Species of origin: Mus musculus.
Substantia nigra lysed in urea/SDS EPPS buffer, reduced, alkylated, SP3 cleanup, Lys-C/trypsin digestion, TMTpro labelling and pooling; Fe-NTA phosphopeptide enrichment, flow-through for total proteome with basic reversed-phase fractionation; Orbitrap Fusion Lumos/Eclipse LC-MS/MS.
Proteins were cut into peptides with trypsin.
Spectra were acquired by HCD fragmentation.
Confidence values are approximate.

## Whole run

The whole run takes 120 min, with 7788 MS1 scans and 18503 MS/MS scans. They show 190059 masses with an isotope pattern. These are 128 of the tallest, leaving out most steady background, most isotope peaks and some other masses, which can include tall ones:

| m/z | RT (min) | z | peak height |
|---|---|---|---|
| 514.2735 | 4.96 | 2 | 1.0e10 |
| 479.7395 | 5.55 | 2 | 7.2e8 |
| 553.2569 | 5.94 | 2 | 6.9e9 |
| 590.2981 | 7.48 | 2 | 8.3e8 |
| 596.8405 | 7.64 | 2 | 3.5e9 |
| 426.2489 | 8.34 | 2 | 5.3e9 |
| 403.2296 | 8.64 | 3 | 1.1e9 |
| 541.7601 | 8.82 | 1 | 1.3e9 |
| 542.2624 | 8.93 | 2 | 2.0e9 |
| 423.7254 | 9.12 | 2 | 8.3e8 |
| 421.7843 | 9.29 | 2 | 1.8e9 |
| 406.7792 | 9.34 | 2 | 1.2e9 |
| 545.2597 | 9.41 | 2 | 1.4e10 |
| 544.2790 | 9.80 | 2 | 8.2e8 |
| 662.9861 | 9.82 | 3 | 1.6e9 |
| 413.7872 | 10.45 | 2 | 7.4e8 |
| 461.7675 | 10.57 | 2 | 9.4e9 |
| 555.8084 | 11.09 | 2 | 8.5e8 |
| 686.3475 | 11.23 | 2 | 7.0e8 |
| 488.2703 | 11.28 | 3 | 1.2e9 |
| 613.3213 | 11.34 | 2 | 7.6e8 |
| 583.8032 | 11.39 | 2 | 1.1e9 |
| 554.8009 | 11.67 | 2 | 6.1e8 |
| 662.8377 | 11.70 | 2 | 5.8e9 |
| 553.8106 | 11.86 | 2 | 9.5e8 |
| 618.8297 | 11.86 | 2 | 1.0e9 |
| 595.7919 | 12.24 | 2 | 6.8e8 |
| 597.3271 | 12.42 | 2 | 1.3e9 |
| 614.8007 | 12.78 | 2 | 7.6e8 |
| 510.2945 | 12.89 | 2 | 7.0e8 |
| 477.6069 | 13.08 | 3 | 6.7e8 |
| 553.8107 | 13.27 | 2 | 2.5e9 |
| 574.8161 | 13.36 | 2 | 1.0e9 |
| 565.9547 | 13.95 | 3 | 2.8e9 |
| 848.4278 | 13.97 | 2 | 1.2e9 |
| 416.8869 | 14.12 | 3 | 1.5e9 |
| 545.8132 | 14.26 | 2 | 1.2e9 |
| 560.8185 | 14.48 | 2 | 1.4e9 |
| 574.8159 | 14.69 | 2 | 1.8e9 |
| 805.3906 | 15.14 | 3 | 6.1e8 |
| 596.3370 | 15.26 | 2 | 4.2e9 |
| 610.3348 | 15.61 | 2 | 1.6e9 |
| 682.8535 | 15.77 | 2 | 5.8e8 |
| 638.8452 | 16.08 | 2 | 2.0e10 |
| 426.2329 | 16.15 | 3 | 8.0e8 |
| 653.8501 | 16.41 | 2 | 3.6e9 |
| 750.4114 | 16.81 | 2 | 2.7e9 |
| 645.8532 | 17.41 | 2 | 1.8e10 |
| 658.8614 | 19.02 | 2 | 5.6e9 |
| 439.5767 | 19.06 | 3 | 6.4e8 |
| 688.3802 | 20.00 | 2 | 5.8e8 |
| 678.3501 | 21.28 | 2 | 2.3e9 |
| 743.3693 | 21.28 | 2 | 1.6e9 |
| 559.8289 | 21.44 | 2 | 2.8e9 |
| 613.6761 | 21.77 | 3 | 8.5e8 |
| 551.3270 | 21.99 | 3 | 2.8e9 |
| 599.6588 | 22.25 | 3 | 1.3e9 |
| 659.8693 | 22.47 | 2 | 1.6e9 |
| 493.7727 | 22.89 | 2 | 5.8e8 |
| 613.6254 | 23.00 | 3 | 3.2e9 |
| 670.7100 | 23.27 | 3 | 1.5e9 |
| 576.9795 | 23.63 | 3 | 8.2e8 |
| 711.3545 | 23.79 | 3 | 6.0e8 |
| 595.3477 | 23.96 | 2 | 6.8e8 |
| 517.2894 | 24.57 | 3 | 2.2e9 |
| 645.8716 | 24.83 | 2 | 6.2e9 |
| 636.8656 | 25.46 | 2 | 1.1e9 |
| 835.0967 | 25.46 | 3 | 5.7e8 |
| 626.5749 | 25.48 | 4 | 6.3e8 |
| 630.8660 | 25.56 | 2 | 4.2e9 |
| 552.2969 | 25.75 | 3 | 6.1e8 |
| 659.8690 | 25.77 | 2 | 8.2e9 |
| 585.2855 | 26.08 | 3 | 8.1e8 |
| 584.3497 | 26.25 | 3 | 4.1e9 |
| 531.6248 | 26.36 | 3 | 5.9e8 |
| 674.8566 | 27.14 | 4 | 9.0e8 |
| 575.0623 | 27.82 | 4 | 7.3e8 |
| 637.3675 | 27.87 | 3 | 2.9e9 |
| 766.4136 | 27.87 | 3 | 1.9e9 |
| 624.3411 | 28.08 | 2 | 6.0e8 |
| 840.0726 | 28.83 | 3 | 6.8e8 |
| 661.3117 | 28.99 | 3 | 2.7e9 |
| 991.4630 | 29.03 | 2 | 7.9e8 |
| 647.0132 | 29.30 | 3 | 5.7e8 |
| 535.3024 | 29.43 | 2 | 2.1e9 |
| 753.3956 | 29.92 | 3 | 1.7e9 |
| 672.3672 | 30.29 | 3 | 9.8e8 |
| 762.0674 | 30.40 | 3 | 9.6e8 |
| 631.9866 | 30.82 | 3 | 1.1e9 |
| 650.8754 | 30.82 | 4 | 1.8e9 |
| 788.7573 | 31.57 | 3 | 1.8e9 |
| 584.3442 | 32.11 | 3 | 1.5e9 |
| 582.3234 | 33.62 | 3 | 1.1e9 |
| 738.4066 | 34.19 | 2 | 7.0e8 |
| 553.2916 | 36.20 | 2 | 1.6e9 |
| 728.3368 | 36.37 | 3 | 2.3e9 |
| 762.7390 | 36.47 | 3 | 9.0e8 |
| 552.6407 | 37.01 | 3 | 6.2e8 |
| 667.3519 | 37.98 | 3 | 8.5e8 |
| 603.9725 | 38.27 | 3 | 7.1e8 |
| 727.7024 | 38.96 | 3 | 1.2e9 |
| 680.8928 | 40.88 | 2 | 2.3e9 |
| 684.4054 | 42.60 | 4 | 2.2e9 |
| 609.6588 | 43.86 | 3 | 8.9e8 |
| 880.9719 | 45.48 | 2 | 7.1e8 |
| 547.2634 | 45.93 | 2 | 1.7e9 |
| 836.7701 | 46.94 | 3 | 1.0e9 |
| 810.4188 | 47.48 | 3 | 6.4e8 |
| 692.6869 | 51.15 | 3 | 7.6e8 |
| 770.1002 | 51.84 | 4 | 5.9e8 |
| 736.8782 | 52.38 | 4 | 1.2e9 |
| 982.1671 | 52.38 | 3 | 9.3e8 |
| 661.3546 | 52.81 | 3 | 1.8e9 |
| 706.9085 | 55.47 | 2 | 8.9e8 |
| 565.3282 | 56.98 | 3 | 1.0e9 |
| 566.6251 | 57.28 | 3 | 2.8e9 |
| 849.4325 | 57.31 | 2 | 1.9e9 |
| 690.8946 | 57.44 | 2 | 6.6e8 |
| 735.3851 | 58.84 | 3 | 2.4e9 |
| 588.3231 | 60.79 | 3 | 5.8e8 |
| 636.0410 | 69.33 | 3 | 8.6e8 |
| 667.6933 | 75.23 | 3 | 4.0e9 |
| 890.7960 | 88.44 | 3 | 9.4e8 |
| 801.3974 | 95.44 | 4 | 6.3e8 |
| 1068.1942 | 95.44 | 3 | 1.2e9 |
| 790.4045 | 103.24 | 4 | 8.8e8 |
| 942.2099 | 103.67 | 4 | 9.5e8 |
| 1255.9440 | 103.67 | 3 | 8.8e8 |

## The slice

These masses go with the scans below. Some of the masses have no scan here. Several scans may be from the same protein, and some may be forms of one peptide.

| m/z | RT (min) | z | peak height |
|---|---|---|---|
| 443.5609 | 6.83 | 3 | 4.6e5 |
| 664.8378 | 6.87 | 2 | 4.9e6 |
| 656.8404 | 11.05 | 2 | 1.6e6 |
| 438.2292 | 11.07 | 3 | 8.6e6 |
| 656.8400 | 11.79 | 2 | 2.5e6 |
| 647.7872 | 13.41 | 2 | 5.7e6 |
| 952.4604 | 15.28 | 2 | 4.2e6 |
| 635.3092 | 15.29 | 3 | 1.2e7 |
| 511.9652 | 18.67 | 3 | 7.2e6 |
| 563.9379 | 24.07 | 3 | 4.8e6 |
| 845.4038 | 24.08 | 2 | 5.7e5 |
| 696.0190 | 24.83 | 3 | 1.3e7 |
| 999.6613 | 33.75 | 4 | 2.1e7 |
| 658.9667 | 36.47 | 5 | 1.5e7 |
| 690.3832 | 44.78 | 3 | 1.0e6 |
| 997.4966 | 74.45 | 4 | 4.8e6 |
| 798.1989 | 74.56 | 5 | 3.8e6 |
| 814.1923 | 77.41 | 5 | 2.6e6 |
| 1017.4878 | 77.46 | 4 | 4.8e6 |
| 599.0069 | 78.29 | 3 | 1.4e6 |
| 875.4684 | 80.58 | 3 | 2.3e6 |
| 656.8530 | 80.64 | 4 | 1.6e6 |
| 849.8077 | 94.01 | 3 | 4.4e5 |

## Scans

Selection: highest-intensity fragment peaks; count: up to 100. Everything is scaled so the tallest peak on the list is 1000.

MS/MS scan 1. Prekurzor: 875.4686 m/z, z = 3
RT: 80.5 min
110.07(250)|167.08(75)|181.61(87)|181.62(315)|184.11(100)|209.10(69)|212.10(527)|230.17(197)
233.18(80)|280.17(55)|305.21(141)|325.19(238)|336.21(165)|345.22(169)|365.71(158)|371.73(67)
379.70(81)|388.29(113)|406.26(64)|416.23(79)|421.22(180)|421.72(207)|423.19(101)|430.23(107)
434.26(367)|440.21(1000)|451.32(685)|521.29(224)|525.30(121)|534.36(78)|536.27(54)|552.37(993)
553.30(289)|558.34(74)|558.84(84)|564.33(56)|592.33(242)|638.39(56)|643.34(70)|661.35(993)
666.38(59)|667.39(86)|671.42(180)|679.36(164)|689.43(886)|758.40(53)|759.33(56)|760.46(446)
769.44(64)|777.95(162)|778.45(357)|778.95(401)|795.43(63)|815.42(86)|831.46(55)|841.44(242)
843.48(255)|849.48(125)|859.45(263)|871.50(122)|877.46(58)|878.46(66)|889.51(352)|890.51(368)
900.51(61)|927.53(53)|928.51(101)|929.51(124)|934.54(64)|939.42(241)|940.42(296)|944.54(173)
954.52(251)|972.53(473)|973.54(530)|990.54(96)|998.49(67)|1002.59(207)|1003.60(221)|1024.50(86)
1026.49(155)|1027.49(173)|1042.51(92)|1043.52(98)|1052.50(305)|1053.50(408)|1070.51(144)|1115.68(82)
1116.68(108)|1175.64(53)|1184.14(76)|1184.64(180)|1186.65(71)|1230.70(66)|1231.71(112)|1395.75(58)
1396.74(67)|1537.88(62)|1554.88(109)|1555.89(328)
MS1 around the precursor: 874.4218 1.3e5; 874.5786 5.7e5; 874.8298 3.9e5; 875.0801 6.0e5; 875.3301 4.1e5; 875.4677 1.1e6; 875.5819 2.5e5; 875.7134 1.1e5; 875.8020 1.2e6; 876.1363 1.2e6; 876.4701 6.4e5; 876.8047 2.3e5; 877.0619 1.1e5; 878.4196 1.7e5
Identified fragments: imm. H at 110.07, internal PN-CO at 184.11, internal AH at 209.10, internal PN at 212.10, tag ion at 305.21, internal IPN at 325.19, y3-H2O 2+ at 336.21, y3 2+ at 345.22, y4-H2O 2+ at 371.73, a1 at 406.26, b1 at 434.26, internal PNLD at 440.21, y1 at 451.32, b2 at 521.29, y2-H2O at 534.36, y2 at 552.37, internal PNLDL at 553.30, y7 2+ at 558.34, y7 2+ isotope at 558.84, a3 at 564.33, b3 at 592.33, b4-H3PO4 at 661.35, internal PNLDLL at 666.38, y3-H2O at 671.42, y3 at 689.43, b5-H3PO4 at 758.40, b4 at 759.33, y4 at 760.46, y11 2+ at 777.95, b6-H3PO4 at 859.45, y5-H2O at 871.50, y5 at 889.51, y5 isotope at 890.51, b6-H2O at 939.42, b7-H3PO4 at 972.53, b7-H3PO4 isotope at 973.54, y6 at 1002.59, y6 isotope at 1003.60, a7 at 1042.51, a7 isotope at 1043.52, b7-H2O at 1052.50, b7 at 1070.51, y7 at 1115.68, y7 isotope at 1116.68, y8 at 1230.70, y11 at 1554.88
Call: [TMTpro]-ESAS[Phospho]PTIPNLDLLEAHTK[TMTpro]
Certainty: confident
Protein: Lysine-specific demethylase PHF2 (Phf2, Q9WTU0)

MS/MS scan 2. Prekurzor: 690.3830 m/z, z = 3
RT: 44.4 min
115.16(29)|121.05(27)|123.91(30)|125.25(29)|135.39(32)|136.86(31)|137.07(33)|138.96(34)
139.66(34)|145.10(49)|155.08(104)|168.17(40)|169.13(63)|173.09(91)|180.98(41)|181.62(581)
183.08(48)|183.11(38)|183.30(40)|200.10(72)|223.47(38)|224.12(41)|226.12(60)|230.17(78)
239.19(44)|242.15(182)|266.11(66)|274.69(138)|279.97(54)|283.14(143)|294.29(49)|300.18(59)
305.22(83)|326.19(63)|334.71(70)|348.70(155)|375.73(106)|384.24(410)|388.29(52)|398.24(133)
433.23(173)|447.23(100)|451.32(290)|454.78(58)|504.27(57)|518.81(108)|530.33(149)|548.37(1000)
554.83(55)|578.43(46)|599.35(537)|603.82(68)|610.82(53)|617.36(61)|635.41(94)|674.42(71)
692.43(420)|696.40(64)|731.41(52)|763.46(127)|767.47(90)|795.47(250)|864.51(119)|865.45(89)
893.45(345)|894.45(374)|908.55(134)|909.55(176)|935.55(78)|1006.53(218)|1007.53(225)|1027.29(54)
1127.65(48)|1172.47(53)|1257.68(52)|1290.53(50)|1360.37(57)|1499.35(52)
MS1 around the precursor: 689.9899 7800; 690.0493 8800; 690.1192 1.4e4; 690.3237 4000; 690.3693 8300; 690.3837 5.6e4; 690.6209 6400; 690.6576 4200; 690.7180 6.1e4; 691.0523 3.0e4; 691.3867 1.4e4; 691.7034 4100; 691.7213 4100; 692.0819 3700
Identified fragments: internal AT-CO at 145.10, internal AT-H2O at 155.08, internal AT at 173.09, internal QA at 200.10, internal IQ at 242.15, y2 2+ at 274.69, tag ion at 305.22, y1 at 451.32, b2 at 530.33, y2 at 548.37, b3-H3PO4 at 599.35, y3 at 635.41, y4-H2O at 674.42, y4 at 692.43, b4-H3PO4 at 696.40, y5 at 763.46, b5-H3PO4 at 795.47, y6 at 864.51, a5 at 865.45, b5 at 893.45, b5 isotope at 894.45, b6-H3PO4 at 908.55, y7 at 935.55, b6 at 1006.53, b6 isotope at 1007.53
Call: [TMTpro]-PQS[Phospho]PVIQATAGSPK[TMTpro]
Certainty: confident
Protein: Brefeldin A-inhibited guanine nucleotide-exchange protein 2 (Arfgef2, A2A5R2)

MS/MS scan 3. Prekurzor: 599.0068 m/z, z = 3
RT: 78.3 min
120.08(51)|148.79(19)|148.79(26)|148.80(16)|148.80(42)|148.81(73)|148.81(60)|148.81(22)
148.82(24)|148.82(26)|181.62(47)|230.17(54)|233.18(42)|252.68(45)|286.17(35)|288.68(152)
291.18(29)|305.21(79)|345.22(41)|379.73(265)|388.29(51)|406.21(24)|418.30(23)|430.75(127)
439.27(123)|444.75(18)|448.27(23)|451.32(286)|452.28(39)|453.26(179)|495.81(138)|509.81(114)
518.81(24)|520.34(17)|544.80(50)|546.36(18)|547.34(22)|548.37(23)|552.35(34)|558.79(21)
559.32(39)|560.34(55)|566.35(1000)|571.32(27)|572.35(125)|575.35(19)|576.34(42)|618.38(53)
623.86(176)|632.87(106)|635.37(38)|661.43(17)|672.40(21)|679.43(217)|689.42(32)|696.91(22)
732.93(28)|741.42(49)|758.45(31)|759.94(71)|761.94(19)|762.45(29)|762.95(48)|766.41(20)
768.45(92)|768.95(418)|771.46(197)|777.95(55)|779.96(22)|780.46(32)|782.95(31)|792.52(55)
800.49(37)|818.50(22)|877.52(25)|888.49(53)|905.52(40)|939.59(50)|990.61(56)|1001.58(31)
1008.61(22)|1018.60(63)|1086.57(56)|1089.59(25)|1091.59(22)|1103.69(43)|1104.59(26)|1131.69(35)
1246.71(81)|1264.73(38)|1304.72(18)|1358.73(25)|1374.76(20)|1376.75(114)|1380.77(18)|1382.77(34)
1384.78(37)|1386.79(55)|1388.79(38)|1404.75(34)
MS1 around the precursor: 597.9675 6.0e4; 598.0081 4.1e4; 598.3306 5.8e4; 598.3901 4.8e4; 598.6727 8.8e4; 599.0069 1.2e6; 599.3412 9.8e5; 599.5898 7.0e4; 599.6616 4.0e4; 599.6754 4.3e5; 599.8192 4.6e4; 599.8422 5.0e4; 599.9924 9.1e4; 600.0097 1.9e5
Identified fragments: imm. F at 120.08, b2 2+ at 288.68, tag ion at 305.21, b3 2+ at 345.22, b4-H3PO4 2+ at 379.73, y1 at 451.32, b5-H3PO4 2+ at 453.26, b6-H3PO4 2+ at 509.81, y6-H2O 2+ at 544.80, b6 2+ at 558.79, b2-NH3 at 559.32, y2 at 566.35, b2 at 576.34, b8-H3PO4 2+ at 623.86, a3 at 661.43, b3-NH3 at 672.40, y3 at 679.43, b3 at 689.42, b4-H3PO4 at 758.45, y4 at 792.52, b5-H3PO4 at 905.52, y5 at 939.59, y6-H3PO4 at 1008.61, b6-H3PO4 at 1018.60, b7-H3PO4 at 1131.69, b8-H3PO4 at 1246.71
Call: [TMTpro]-RDLS[Phospho]FLLDK[TMTpro]
Certainty: confident
Protein: Lysine-specific demethylase PHF2 (Phf2, Q9WTU0)

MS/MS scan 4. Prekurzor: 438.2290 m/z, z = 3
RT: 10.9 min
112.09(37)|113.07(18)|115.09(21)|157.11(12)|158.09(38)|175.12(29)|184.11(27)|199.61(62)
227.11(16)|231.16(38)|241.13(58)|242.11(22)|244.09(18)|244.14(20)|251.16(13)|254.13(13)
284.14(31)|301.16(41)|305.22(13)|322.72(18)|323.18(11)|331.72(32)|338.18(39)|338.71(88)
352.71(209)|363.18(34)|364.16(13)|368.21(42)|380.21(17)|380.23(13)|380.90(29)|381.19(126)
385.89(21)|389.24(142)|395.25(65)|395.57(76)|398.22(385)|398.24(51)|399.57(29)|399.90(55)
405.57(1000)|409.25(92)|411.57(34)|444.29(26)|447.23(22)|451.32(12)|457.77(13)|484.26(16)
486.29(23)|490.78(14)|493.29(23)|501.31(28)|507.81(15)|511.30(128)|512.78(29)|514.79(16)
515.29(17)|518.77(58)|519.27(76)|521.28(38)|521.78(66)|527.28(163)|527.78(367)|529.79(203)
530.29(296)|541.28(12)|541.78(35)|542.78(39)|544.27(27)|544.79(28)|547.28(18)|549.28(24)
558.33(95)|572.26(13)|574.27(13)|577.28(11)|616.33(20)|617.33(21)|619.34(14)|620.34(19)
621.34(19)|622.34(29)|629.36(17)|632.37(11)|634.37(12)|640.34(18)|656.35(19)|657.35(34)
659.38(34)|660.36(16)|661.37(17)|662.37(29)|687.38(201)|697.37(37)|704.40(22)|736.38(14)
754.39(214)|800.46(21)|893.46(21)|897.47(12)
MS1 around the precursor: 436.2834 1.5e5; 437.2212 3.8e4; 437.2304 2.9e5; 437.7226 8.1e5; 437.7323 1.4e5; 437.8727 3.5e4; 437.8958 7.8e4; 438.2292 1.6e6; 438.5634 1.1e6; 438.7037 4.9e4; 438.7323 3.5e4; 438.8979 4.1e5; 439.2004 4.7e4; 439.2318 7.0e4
Identified fragments: imm. R-NH3 at 112.09, y1-H2O at 157.11, y1-NH3 at 158.09, y1 at 175.12, y4-H3PO4 2+ at 199.61, b1 2+ at 231.16, internal GGE at 244.09, y2-H3PO4 at 244.14, b2-NH3 2+ at 251.16, y3-H3PO4 at 301.16, tag ion at 305.22, b4 2+ at 352.71, y4-H3PO4 at 398.22, precursor-H3PO4 3+ at 405.57, b5 2+ at 409.25, b6 2+ at 457.77, b7 2+ at 486.29, b2-NH3 at 501.31, y5-H3PO4 at 511.30, b3-NH3 at 558.33, y6-H3PO4 at 640.34, b4-NH3 at 687.38, y7-H3PO4 at 697.37, b4 at 704.40, y8-H3PO4 at 754.39, b5-NH3 at 800.46
Call: [TMTpro]-RGGELPGS[Phospho]R
Certainty: confident
Protein: PHD finger protein 24 (Phf24, Q80TL4)

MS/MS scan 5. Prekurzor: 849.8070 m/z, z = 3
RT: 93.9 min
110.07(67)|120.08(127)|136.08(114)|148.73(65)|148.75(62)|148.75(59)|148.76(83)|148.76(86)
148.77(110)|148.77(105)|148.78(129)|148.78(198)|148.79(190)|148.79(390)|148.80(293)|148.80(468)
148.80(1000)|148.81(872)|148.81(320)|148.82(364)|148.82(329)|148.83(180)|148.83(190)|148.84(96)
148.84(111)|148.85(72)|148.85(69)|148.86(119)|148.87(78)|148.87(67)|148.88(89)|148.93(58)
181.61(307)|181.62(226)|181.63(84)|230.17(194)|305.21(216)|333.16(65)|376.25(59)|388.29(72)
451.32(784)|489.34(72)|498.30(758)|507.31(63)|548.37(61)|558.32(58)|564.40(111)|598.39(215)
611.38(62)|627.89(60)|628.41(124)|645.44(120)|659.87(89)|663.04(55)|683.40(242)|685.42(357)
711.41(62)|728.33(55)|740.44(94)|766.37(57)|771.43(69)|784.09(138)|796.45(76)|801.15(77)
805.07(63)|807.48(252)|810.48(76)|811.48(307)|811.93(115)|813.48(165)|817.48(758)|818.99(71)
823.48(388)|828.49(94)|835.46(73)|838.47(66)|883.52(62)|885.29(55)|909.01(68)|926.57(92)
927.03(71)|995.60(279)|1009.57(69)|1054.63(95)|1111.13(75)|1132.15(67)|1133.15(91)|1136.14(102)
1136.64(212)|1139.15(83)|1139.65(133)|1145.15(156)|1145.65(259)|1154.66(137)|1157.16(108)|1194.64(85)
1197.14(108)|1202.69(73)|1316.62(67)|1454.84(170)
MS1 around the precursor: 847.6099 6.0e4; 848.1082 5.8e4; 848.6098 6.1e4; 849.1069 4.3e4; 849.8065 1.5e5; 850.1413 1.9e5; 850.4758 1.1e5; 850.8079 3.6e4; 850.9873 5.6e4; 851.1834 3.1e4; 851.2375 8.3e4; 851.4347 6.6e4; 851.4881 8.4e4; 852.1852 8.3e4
Identified fragments: imm. F at 120.08, tag ion at 305.21, b1 at 376.25, y1 at 451.32, b2 at 489.34, b7-H3PO4 2+ at 498.30, y2 at 598.39, b3-NH3 at 628.41, b3 at 645.44, y3 at 685.42, y4-NH3 at 796.45, y4 at 813.48, b14-H3PO4 2+ at 818.99, b7-H3PO4 at 995.60, y7 at 1054.63, y11 at 1454.84
Call: [TMTpro]-ALRPPSS[Phospho]PGVFGALQSFK[TMTpro]
Certainty: probable
Competing matches: [TMTpro]-ALRPPS[Phospho]SPGVFGALQSFK[TMTpro] (unlikely)
Protein: Lysine-specific demethylase PHF2 (Phf2, Q9WTU0)

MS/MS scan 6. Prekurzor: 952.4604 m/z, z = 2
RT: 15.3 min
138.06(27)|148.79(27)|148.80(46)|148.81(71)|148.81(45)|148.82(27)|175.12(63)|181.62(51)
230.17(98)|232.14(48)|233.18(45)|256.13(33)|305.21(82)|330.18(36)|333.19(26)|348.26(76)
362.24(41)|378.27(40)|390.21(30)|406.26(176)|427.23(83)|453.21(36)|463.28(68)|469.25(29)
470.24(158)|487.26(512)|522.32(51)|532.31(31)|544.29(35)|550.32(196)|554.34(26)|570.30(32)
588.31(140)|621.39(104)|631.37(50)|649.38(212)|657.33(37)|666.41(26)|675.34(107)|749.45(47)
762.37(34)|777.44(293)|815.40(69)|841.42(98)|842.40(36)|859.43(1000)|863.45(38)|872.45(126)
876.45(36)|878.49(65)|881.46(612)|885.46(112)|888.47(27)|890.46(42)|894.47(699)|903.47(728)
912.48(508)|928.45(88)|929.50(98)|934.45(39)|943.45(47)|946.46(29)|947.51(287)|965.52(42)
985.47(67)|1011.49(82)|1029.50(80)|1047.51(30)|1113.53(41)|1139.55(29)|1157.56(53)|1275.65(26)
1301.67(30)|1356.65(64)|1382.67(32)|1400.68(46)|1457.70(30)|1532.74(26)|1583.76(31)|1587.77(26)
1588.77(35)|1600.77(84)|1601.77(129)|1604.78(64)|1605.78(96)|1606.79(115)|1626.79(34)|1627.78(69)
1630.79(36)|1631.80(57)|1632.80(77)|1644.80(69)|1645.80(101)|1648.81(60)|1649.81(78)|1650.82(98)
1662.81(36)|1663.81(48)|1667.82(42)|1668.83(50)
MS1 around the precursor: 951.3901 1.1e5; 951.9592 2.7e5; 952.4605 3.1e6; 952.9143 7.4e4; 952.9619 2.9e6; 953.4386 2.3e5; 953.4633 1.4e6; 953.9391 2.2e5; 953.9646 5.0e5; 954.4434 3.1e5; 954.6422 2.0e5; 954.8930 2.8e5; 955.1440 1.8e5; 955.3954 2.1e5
Identified fragments: y1 at 175.12, y2 at 232.14, internal TPG at 256.13, tag ion at 305.21, y3 at 333.19, a1 at 378.27, y4 at 390.21, b1 at 406.26, b2 at 463.28, y5-H2O at 469.25, y5-NH3 at 470.24, y5 at 487.26, a3 at 522.32, b3-H2O at 532.31, b3 at 550.32, y6-H2O at 570.30, y6 at 588.31, a4 at 621.39, b4-H2O at 631.37, b4 at 649.38, y7-H2O at 657.33, y7 at 675.34, a5 at 749.45, y8 at 762.37, b5 at 777.44, y9-H2O at 841.42, y9-NH3 at 842.40, y9 at 859.43, b6 at 878.49, precursor-H3PO4 2+ at 903.47, y10-H3PO4 at 928.45, precursor-H2O 2+ at 943.45, b7-H3PO4 at 947.51, y11-H3PO4 at 1029.50, y12-H3PO4 at 1157.56, y15-H3PO4 at 1400.68
Call: [TMTpro]-TGSVQTS[Phospho]PSSTPGTGR
Certainty: confident
Protein: Regulating synaptic membrane exocytosis 2 (Rims2, D9HP81)

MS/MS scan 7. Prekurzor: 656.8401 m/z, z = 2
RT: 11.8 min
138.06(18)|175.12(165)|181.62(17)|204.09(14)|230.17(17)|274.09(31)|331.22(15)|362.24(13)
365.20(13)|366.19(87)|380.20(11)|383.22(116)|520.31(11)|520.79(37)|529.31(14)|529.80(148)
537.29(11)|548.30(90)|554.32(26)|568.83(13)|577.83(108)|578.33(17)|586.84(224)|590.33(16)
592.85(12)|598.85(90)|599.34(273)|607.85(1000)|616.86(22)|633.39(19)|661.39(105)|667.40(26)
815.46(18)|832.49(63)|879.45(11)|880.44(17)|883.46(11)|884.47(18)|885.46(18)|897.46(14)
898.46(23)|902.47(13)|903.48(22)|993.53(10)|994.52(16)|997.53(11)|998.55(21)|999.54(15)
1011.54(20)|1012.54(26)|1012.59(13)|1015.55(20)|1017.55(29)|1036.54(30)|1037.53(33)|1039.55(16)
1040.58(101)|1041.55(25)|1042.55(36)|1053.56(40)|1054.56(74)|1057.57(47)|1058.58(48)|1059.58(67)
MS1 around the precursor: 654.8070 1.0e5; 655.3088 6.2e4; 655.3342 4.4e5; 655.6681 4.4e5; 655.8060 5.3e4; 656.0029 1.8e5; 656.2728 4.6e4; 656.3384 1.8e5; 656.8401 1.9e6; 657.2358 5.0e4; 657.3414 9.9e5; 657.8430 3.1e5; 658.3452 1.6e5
Identified fragments: y1 at 175.12, y2 at 331.22, b1 at 362.24, a3 at 520.31, b8-H3PO4 2+ at 520.79, b3 at 548.30, y5-H3PO4 at 554.32, precursor-H3PO4 2+ at 607.85, a4 at 633.39, b4 at 661.39, y6-H3PO4 at 667.40, b6 at 815.46, b7-H3PO4 at 884.47, b8-H3PO4 at 1040.58
Call: [TMTpro]-GGELPGS[Phospho]RR
Certainty: confident
Protein: PHD finger protein 24 (Phf24, Q80TL4)

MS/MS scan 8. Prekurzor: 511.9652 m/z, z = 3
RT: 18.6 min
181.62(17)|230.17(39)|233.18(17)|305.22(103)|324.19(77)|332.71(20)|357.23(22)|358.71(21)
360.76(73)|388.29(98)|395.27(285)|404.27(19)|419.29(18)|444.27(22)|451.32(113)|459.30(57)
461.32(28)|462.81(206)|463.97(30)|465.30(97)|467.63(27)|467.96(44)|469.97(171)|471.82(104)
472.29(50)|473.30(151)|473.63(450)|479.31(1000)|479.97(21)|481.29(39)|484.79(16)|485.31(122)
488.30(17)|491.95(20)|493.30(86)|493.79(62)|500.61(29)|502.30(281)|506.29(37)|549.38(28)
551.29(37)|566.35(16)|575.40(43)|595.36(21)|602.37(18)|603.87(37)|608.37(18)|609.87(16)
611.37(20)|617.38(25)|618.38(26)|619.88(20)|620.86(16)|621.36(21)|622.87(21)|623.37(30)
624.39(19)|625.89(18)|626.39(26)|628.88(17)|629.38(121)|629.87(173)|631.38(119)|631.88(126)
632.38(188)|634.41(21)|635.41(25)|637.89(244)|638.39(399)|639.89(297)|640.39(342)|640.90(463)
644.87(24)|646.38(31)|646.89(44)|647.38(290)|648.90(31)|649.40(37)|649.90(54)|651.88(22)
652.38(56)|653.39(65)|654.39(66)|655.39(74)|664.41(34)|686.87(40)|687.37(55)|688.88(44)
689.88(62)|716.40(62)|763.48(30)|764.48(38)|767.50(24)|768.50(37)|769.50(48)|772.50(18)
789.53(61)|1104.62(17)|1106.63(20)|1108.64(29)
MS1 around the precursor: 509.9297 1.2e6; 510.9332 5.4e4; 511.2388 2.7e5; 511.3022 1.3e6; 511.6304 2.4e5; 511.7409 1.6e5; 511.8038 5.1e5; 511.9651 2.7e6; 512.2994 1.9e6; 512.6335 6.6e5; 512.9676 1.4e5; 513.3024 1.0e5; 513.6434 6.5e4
Identified fragments: tag ion at 305.22, b3 2+ at 324.19, b4-H3PO4 2+ at 358.71, y3 2+ at 360.76, y4-H3PO4 2+ at 395.27, y1 at 451.32, b1 at 461.32, precursor-H3PO4 3+ at 479.31, y6-H3PO4 2+ at 488.30, b6-H3PO4 2+ at 493.30, precursor-NH3 3+ at 506.29, b3-H2O at 629.38, b3 at 647.38, b4-H3PO4 at 716.40, y4-H3PO4 at 789.53
Call: [TMTpro]-RADS[Phospho]LRK[TMTpro]
Certainty: probable
Protein: Regulating synaptic membrane exocytosis 2 (Rims2, D9HP81)

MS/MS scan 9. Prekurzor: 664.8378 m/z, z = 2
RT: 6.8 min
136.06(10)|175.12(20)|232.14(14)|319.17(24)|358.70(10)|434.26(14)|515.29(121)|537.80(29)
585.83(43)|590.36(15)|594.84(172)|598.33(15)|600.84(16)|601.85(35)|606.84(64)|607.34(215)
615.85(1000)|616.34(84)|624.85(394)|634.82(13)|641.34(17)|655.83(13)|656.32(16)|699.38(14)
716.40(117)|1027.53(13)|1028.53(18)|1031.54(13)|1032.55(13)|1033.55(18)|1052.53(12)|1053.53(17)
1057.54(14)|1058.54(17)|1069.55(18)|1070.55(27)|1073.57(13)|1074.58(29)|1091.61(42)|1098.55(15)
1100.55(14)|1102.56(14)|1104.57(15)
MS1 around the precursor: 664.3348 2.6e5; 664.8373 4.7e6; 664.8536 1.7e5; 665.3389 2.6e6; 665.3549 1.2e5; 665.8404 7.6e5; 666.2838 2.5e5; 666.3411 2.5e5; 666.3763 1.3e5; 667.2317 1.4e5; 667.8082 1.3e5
Identified fragments: y1 at 175.12, y2 at 232.14, y3 at 319.17, b4-H3PO4 2+ at 358.70, b1 at 434.26, y5 at 515.29, b2 at 590.36, precursor-H3PO4 2+ at 615.85, y7-H3PO4 at 641.34, precursor-H2O 2+ at 655.83, precursor-NH3 2+ at 656.32, b4-H3PO4 at 716.40
Call: [TMTpro]-ERGS[Phospho]PVSGR
Certainty: confident
Protein: Brefeldin A-inhibited guanine nucleotide-exchange protein 2 (Arfgef2, A2A5R2)

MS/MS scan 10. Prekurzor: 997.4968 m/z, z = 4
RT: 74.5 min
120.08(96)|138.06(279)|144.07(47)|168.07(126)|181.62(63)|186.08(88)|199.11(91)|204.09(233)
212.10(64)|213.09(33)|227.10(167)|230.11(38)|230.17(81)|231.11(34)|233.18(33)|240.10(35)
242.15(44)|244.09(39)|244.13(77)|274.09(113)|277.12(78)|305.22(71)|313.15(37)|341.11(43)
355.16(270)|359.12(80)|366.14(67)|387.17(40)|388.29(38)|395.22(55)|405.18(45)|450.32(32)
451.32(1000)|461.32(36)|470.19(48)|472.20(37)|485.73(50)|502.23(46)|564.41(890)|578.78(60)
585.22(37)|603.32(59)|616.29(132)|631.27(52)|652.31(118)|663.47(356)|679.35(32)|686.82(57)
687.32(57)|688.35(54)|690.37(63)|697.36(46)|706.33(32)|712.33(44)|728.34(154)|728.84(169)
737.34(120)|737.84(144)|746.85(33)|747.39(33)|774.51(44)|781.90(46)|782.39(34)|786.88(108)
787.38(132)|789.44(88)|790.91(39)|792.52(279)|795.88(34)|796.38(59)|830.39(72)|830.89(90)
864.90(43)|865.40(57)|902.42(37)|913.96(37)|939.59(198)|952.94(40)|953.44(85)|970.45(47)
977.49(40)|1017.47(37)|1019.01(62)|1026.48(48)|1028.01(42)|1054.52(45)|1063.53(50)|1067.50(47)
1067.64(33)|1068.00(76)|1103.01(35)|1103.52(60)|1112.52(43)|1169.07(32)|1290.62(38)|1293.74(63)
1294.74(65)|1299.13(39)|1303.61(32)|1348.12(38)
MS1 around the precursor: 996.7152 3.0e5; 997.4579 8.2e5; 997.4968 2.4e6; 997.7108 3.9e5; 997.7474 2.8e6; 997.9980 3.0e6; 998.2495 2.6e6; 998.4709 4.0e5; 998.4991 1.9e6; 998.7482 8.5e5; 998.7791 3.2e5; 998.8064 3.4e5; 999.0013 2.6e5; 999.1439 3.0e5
Identified fragments: imm. F at 120.08, internal PE-CO at 199.11, internal TQ-H2O at 212.10, internal DP at 213.09, internal PE at 227.10, internal TQ at 230.11, internal IQ at 242.15, internal QD at 244.09, internal FE at 277.12, tag ion at 305.22, internal PEQ at 355.16, internal QDD at 359.12, internal EQF-H2O at 387.17, b4-H3PO4 2+ at 395.22, internal EQF at 405.18, y1 at 451.32, b1 at 461.32, internal DPEQ at 470.19, internal IQDD at 472.20, b5-H2O 2+ at 485.73, internal PEQF at 502.23, y2 at 564.41, b7-H2O 2+ at 578.78, b8-H3PO4 2+ at 603.32, internal PEQFE at 631.27, b8 2+ at 652.31, y3 at 663.47, b9-H2O 2+ at 686.82, b9-H2O 2+ isotope at 687.32, b3-H3PO4 at 690.37, b10-H3PO4 2+ at 697.36, b10-H2O 2+ at 737.34, b10-H2O 2+ isotope at 737.84, y4-H2O at 774.51, b11-H2O 2+ at 786.88, b11-H2O 2+ isotope at 787.38, b4-H3PO4 at 789.44, y4 at 792.52, b11 2+ at 795.88, b11 2+ isotope at 796.38, b12-H2O 2+ at 830.39, b12-H2O 2+ isotope at 830.89, b14-H2O 2+ at 902.42, y5 at 939.59, b15-H2O 2+ at 952.94, b15-NH3 2+ at 953.44, b5-H2O at 970.45, b16-NH3 2+ at 1017.47, b17-H2O 2+ at 1067.50, y6 at 1067.64, b17-NH3 2+ at 1068.00, b18-H2O 2+ at 1103.01, b18-NH3 2+ at 1103.52, y8 at 1293.74, y8 isotope at 1294.74, b8 at 1303.61
Call: [TMTpro]-RC[Carbamidomethyl]S[Phospho]VTSVESTVSSGTQTAIQDDPEQFEVIK[TMTpro]
Certainty: probable
Protein: Brefeldin A-inhibited guanine nucleotide-exchange protein 2 (Arfgef2, A2A5R2)

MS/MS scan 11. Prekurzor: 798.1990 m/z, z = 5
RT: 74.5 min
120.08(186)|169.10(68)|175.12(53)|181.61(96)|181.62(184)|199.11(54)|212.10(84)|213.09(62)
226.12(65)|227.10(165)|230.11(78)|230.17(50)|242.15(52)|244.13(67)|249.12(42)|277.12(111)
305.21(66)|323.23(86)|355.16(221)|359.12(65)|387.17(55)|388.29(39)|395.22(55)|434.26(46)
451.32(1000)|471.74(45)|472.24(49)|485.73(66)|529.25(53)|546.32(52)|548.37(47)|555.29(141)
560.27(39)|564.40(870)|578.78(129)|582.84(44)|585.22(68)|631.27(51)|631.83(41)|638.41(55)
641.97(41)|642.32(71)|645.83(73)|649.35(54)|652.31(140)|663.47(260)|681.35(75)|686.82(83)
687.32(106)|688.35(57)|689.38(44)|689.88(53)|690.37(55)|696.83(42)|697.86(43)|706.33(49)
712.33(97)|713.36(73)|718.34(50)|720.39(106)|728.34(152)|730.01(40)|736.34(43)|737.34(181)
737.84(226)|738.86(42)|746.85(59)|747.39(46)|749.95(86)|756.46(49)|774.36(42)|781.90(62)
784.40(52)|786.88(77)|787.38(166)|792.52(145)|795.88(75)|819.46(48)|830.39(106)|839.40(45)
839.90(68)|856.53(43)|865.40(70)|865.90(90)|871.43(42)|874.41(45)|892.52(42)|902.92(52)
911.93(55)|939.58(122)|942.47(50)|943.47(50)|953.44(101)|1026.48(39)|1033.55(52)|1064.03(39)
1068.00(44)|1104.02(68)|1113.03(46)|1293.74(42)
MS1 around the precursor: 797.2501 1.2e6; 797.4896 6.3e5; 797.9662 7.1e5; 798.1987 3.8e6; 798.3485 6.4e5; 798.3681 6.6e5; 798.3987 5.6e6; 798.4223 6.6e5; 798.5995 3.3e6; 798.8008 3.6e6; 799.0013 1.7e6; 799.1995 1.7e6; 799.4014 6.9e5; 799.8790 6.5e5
Identified fragments: imm. F at 120.08, internal PE-CO at 199.11, internal TQ-H2O at 212.10, internal DP at 213.09, internal PE at 227.10, internal TQ at 230.11, internal IQ at 242.15, internal FE-CO at 249.12, internal FE at 277.12, tag ion at 305.21, internal PEQ at 355.16, internal QDD at 359.12, b4-H3PO4 2+ at 395.22, y1 at 451.32, b5-H2O 2+ at 485.73, b6-H2O 2+ at 529.25, y2 at 564.40, b7-H2O 2+ at 578.78, internal PEQFE at 631.27, b8 2+ at 652.31, y3 at 663.47, b9-H2O 2+ at 686.82, b9-H2O 2+ isotope at 687.32, b3-H3PO4 at 690.37, b10-H2O 2+ at 737.34, b10-H2O 2+ isotope at 737.84, b11-H2O 2+ at 786.88, y4 at 792.52, b11 2+ at 795.88, b12-H2O 2+ at 830.39, b12 2+ at 839.40, b12 2+ isotope at 839.90, y5 at 939.58, y8 at 1293.74
Call: [TMTpro]-RC[Carbamidomethyl]S[Phospho]VTSVESTVSSGTQTAIQDDPEQFEVIK[TMTpro]
Certainty: possible
Competing matches: [TMTpro]-RC[Carbamidomethyl]SVTS[Phospho]VESTVSSGTQTAIQDDPEQFEVIK[TMTpro] (unlikely); [TMTpro]-RC[Carbamidomethyl]SVT[Phospho]SVESTVSSGTQTAIQDDPEQFEVIK[TMTpro] (unlikely)
Protein: Brefeldin A-inhibited guanine nucleotide-exchange protein 2 (Arfgef2, A2A5R2), if the peptide is right

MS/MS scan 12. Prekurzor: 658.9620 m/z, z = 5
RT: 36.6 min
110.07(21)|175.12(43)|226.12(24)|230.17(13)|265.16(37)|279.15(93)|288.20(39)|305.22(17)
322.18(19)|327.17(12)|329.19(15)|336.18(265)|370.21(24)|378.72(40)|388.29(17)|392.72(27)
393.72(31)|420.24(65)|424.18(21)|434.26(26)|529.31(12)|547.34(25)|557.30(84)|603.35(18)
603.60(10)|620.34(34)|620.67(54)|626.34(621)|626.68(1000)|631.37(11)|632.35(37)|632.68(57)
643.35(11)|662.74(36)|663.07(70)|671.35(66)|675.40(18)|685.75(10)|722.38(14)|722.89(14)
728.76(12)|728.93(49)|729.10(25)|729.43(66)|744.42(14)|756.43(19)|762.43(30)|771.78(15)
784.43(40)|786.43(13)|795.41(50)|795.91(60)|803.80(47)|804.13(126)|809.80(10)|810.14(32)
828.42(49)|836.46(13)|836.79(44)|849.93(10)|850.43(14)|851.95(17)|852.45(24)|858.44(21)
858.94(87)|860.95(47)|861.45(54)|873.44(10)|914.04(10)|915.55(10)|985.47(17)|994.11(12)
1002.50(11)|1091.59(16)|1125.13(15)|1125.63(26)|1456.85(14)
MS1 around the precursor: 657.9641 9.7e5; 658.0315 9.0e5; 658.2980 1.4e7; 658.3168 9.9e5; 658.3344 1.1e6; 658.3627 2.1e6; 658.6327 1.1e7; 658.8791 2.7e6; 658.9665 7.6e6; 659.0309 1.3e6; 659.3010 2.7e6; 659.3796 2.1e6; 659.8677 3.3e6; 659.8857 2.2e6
Identified fragments: imm. H at 110.07, y1 at 175.12, b2 2+ at 279.15, tag ion at 305.22, b3-H2O 2+ at 327.17, b3 2+ at 336.18, b4 2+ at 392.72, b1 at 420.24, a2 at 529.31, b2 at 557.30, a3 at 643.35, y12 3+ at 662.74, y12 3+ isotope at 663.07, b3 at 671.35, y10 2+ at 728.93, y10 2+ isotope at 729.43, a4 at 756.43, b4 at 784.43, y7 at 828.42, y16 3+ at 836.46, y10 at 1456.85
Call: [TMTpro]-DHNIPQES[Phospho]PK[TMTpro]PVK[TMTpro]PQGELER
Certainty: probable
Protein: Myosin-10 (Myh10, Q5SV64)

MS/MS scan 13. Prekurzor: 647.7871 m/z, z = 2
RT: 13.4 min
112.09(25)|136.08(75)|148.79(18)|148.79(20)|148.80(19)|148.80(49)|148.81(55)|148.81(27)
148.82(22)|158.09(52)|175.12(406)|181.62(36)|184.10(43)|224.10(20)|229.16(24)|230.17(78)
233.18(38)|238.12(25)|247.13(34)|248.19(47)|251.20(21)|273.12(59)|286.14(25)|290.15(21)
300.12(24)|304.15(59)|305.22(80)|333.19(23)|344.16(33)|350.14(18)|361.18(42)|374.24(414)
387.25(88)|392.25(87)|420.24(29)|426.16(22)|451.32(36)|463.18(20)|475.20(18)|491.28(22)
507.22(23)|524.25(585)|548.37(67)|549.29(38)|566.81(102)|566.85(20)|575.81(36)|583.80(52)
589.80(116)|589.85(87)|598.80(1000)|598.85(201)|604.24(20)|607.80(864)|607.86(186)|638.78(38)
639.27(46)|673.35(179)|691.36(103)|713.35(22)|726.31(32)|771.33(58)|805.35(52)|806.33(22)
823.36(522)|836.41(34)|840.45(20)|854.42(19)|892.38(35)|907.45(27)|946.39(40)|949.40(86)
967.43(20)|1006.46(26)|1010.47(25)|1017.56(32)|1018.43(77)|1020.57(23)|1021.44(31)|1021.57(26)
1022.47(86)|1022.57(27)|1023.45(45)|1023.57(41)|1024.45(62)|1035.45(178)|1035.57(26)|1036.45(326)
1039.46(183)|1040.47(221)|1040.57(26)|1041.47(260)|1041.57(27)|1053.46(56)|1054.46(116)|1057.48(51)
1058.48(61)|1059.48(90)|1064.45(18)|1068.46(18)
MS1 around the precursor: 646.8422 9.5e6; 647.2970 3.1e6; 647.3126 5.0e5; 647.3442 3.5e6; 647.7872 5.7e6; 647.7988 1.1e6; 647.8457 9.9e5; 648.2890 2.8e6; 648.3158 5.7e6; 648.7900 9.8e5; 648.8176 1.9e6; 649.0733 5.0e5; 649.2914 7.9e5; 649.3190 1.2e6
Identified fragments: imm. R-NH3 at 112.09, imm. Y at 136.08, y1-NH3 at 158.09, y1 at 175.12, y2-NH3 at 273.12, y2 at 290.15, internal PSD at 300.12, tag ion at 305.22, y3-NH3 at 344.16, internal DYA at 350.14, y3 at 361.18, internal PSDY at 463.18, y4-NH3 at 507.22, y4 at 524.25, precursor-H3PO4 2+ at 598.80, precursor-H2O 2+ at 638.78, y5 at 639.27, b4-H3PO4 at 673.35, y6 at 726.31, b4 at 771.33, y7-H2O at 805.35, y7-NH3 at 806.33, y7 at 823.36, b5-H3PO4 at 836.41, b6-H3PO4 at 907.45, b7-H3PO4 at 1022.47
Call: [TMTpro]-S[Phospho]PSDYADR
Certainty: confident
Protein: Regulating synaptic membrane exocytosis 2 (Rims2, D9HP81)

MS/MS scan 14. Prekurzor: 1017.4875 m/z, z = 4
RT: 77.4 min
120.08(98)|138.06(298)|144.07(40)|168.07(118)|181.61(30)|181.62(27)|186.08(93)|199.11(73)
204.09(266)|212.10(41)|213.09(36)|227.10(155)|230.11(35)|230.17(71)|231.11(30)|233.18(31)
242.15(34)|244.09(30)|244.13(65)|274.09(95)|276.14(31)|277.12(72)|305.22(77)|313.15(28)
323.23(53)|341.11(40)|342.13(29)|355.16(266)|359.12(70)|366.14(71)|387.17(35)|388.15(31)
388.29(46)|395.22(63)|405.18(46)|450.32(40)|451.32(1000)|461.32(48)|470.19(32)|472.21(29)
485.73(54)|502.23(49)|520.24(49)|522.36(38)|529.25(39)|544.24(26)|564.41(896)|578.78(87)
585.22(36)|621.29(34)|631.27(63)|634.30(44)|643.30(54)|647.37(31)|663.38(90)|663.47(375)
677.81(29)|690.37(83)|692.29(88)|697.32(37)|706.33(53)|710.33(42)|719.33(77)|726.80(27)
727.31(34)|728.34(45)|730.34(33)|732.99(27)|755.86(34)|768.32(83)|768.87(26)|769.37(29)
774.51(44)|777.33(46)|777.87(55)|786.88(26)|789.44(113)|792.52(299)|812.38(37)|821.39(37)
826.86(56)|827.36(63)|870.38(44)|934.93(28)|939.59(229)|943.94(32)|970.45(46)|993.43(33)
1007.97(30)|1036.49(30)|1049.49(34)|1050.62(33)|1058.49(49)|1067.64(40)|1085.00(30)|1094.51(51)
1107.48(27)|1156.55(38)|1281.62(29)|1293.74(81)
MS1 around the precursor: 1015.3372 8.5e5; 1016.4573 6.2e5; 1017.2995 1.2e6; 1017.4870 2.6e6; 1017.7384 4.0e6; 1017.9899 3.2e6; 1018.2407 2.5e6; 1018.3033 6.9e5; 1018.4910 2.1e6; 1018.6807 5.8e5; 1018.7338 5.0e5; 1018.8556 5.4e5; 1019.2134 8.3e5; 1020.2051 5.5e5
Relative to scan 10, this peptide measures about 79.96 Da heavier. Shared peaks include scan 10's b1, y1, y2, y3, y4, y5, y6 and y8. Moved by the same mass, divided by the ion's charge: that scan's b8 2+ to 692.29.
Identified fragments: imm. F at 120.08, internal PE-CO at 199.11, internal TQ-H2O at 212.10, internal DP at 213.09, internal PE at 227.10, internal TQ at 230.11, internal IQ at 242.15, internal QD at 244.09, internal QF at 276.14, internal FE at 277.12, tag ion at 305.22, internal DPE at 342.13, internal PEQ at 355.16, internal QDD at 359.12, internal EQF-H2O at 387.17, b4-H3PO4 2+ at 395.22, internal EQF at 405.18, y1 at 451.32, b1 at 461.32, internal DPEQ at 470.19, internal IQDD at 472.21, b5-H3PO4 2+ at 485.73, internal PEQF at 502.23, b6-H3PO4 2+ at 529.25, y2 at 564.41, b7-H3PO4 2+ at 578.78, internal PEQFE at 631.27, b8-H3PO4 2+ at 643.30, y8 2+ at 647.37, y3 at 663.47, b3-H3PO4 at 690.37, b8 2+ at 692.29, b9-H2O 2+ at 726.80, b9-H2O 2+ isotope at 727.31, internal PEQFEV at 730.34, y4-H2O at 774.51, b10-H2O 2+ at 777.33, b11-H3PO4 2+ at 786.88, b4-H3PO4 at 789.44, y4 at 792.52, b11-H2O 2+ at 826.86, b11-H2O 2+ isotope at 827.36, y5 at 939.59, b5-H3PO4 at 970.45, y6-NH3 at 1050.62, y6 at 1067.64, b17-H2O 2+ at 1107.48, b7-H3PO4 at 1156.55, y8 at 1293.74
Call: [TMTpro]-RC[Carbamidomethyl]S[Phospho]VT[Phospho]SVESTVSSGTQTAIQDDPEQFEVIK[TMTpro]
Certainty: probable
Competing matches: [TMTpro]-RC[Carbamidomethyl]S[Phospho]VTS[Phospho]VESTVSSGTQTAIQDDPEQFEVIK[TMTpro] (unlikely)
Protein: Brefeldin A-inhibited guanine nucleotide-exchange protein 2 (Arfgef2, A2A5R2)

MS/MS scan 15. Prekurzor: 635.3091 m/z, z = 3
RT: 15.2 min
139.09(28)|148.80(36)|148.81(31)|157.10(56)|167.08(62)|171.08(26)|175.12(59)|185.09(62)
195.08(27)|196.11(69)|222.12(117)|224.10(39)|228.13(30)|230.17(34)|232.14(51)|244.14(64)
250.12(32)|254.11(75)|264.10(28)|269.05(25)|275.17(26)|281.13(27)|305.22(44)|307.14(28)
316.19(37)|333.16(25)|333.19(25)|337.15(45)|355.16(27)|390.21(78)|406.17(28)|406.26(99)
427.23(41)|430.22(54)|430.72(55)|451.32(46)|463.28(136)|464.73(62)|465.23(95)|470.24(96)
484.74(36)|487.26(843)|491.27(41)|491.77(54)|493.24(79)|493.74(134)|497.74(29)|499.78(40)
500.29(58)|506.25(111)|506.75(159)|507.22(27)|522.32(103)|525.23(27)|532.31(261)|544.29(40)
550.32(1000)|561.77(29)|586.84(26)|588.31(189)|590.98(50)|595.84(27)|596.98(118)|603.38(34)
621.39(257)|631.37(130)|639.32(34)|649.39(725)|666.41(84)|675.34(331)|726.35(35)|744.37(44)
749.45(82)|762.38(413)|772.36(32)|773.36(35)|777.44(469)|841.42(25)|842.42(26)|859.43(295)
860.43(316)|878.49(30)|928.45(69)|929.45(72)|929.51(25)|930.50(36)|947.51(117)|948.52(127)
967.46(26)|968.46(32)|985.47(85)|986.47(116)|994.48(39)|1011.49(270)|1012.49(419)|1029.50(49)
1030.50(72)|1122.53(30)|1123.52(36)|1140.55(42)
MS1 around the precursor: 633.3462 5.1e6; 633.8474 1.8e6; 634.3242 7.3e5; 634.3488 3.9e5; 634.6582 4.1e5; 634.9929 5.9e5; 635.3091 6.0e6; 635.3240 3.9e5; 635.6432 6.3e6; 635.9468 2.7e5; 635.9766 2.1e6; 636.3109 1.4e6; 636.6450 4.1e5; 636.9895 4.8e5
Same neutral mass as scan 6, in a different charge state and at about the same time. Shared peaks include that scan's y2, y3, y4, y5, y6, y7, y8 and y9.
Identified fragments: internal PS-CO at 157.10, internal PS-H2O at 167.08, y1 at 175.12, internal PS at 185.09, internal VQ at 228.13, y2 at 232.14, y5 2+ at 244.14, internal TS[Phospho] at 269.05, tag ion at 305.22, y3 at 333.19, y4 at 390.21, b1 at 406.26, y9 2+ at 430.22, y9 2+ isotope at 430.72, b2 at 463.28, y10-H3PO4 2+ at 464.73, y5-NH3 at 470.24, y5 at 487.26, a3 at 522.32, b3-H2O at 532.31, b3 at 550.32, y6 at 588.31, a4 at 621.39, b4-H2O at 631.37, b4 at 649.39, y7 at 675.34, y8-H2O at 744.37, a5 at 749.45, y8 at 762.38, b5 at 777.44, y9-H2O at 841.42, y9-H2O isotope at 842.42, y9 at 859.43, y9 isotope at 860.43, b6 at 878.49, y10-H3PO4 at 928.45, y10-H3PO4 isotope at 929.45, b7-H3PO4 at 947.51, b7-H3PO4 isotope at 948.52, y11-H3PO4 at 1029.50
Call: [TMTpro]-TGSVQTS[Phospho]PSSTPGTGR
Certainty: confident
Protein: Regulating synaptic membrane exocytosis 2 (Rims2, D9HP81)

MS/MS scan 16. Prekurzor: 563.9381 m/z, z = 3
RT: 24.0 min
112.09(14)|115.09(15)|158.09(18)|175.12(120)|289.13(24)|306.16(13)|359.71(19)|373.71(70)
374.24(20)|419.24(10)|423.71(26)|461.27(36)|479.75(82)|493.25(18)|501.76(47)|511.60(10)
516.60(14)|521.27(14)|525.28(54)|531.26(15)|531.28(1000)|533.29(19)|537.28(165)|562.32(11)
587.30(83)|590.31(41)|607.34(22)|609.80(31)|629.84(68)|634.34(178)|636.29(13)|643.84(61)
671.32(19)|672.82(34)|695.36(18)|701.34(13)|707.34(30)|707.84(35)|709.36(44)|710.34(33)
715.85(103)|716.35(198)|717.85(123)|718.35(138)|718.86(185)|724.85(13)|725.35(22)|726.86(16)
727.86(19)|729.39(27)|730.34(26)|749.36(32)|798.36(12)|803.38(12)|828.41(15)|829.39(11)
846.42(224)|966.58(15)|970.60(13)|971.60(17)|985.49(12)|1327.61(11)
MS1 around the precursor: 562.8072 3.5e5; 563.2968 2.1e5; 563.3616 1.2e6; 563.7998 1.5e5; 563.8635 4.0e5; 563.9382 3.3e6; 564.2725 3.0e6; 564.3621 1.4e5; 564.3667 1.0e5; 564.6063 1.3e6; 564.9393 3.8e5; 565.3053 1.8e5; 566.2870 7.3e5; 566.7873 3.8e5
Identified fragments: imm. R-NH3 at 112.09, y1-NH3 at 158.09, y1 at 175.12, y2-NH3 at 289.13, y2 at 306.16, b4-H3PO4 2+ at 373.71, y3 at 419.24, y7 2+ at 423.71, b2-H3PO4 at 461.27, b6-H3PO4 2+ at 479.75, y8-NH3 2+ at 493.25, y8 2+ at 501.76, a2 at 531.26, precursor-H3PO4 3+ at 531.28, y4 at 533.29, b8-H3PO4 2+ at 587.30, b3-H3PO4 at 590.31, y10 2+ at 609.80, y5 at 634.34, b8 2+ at 636.29, b9-H3PO4 2+ at 643.84, b10-H3PO4 2+ at 709.36, y6 at 749.36, y7-H2O at 828.41, y7-NH3 at 829.39, y7 at 846.42, y8-NH3 at 985.49
Call: [TMTpro]-S[Phospho]SERPDTNLMR
Certainty: probable
Protein: Regulating synaptic membrane exocytosis 2 (Rims2, D9HP81)

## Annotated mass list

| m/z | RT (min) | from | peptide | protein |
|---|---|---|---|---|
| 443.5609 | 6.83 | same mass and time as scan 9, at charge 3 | [TMTpro]-ERGS[Phospho]PVSGR | Arfgef2 |
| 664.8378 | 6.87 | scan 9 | [TMTpro]-ERGS[Phospho]PVSGR | Arfgef2 |
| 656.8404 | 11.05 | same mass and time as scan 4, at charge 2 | [TMTpro]-RGGELPGS[Phospho]R | Phf24 |
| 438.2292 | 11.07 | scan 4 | [TMTpro]-RGGELPGS[Phospho]R | Phf24 |
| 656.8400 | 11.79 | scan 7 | [TMTpro]-GGELPGS[Phospho]RR | Phf24 |
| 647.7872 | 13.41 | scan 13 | [TMTpro]-S[Phospho]PSDYADR | Rims2 |
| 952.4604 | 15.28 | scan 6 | [TMTpro]-TGSVQTS[Phospho]PSSTPGTGR | Rims2 |
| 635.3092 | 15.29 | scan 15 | [TMTpro]-TGSVQTS[Phospho]PSSTPGTGR | Rims2 |
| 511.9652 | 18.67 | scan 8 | [TMTpro]-RADS[Phospho]LRK[TMTpro] | Rims2 |
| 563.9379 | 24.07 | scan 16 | [TMTpro]-S[Phospho]SERPDTNLMR | Rims2 |
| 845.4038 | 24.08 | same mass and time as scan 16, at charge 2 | [TMTpro]-S[Phospho]SERPDTNLMR | Rims2 |
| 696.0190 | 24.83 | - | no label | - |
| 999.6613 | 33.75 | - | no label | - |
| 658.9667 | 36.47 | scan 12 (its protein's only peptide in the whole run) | [TMTpro]-DHNIPQES[Phospho]PK[TMTpro]PVK[TMTpro]PQGELER | Myh10 (rests on one peptide) |
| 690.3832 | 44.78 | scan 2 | [TMTpro]-PQS[Phospho]PVIQATAGSPK[TMTpro] | Arfgef2 |
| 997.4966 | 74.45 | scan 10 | [TMTpro]-RC[Carbamidomethyl]S[Phospho]VTSVESTVSSGTQTAIQDDPEQFEVIK[TMTpro] | Arfgef2 |
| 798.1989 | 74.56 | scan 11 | [TMTpro]-RC[Carbamidomethyl]S[Phospho]VTSVESTVSSGTQTAIQDDPEQFEVIK[TMTpro] (only a guess) | Arfgef2, if the peptide is right |
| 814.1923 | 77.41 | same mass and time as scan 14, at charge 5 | [TMTpro]-RC[Carbamidomethyl]S[Phospho]VT[Phospho]SVESTVSSGTQTAIQDDPEQFEVIK[TMTpro] (site uncertain) | Arfgef2 |
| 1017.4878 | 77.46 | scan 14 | [TMTpro]-RC[Carbamidomethyl]S[Phospho]VT[Phospho]SVESTVSSGTQTAIQDDPEQFEVIK[TMTpro] (site uncertain) | Arfgef2 |
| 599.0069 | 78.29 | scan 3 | [TMTpro]-RDLS[Phospho]FLLDK[TMTpro] | Phf2 |
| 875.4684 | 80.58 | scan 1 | [TMTpro]-ESAS[Phospho]PTIPNLDLLEAHTK[TMTpro] | Phf2 |
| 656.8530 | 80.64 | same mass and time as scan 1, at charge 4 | [TMTpro]-ESAS[Phospho]PTIPNLDLLEAHTK[TMTpro] | Phf2 |
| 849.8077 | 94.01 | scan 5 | [TMTpro]-ALRPPSS[Phospho]PGVFGALQSFK[TMTpro] (site uncertain) | Phf2 |

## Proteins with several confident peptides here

- Scans 1, 3 and 5: 3 peptides of Lysine-specific demethylase PHF2 (Phf2, Q9WTU0). These scans cover residues 533-550, 645-662 and 698-706 of its 1096 residues.
- Scans 2, 9, 10 and 14: 3 peptides of Brefeldin A-inhibited guanine nucleotide-exchange protein 2 (Arfgef2, A2A5R2). These scans cover residues 216-229, 273-281 and 619-648 of its 1792 residues. Scan 11 may belong here too.
- Scans 4 and 7: 2 peptides of PHD finger protein 24 (Phf24, Q80TL4). These scans cover residues 36-45 of its 400 residues.
- Scans 6, 8, 13, 15 and 16: 4 peptides of Regulating synaptic membrane exocytosis 2 (Rims2, D9HP81). These scans cover residues 269-276, 450-456, 1097-1107 and 1131-1146 of its 1572 residues.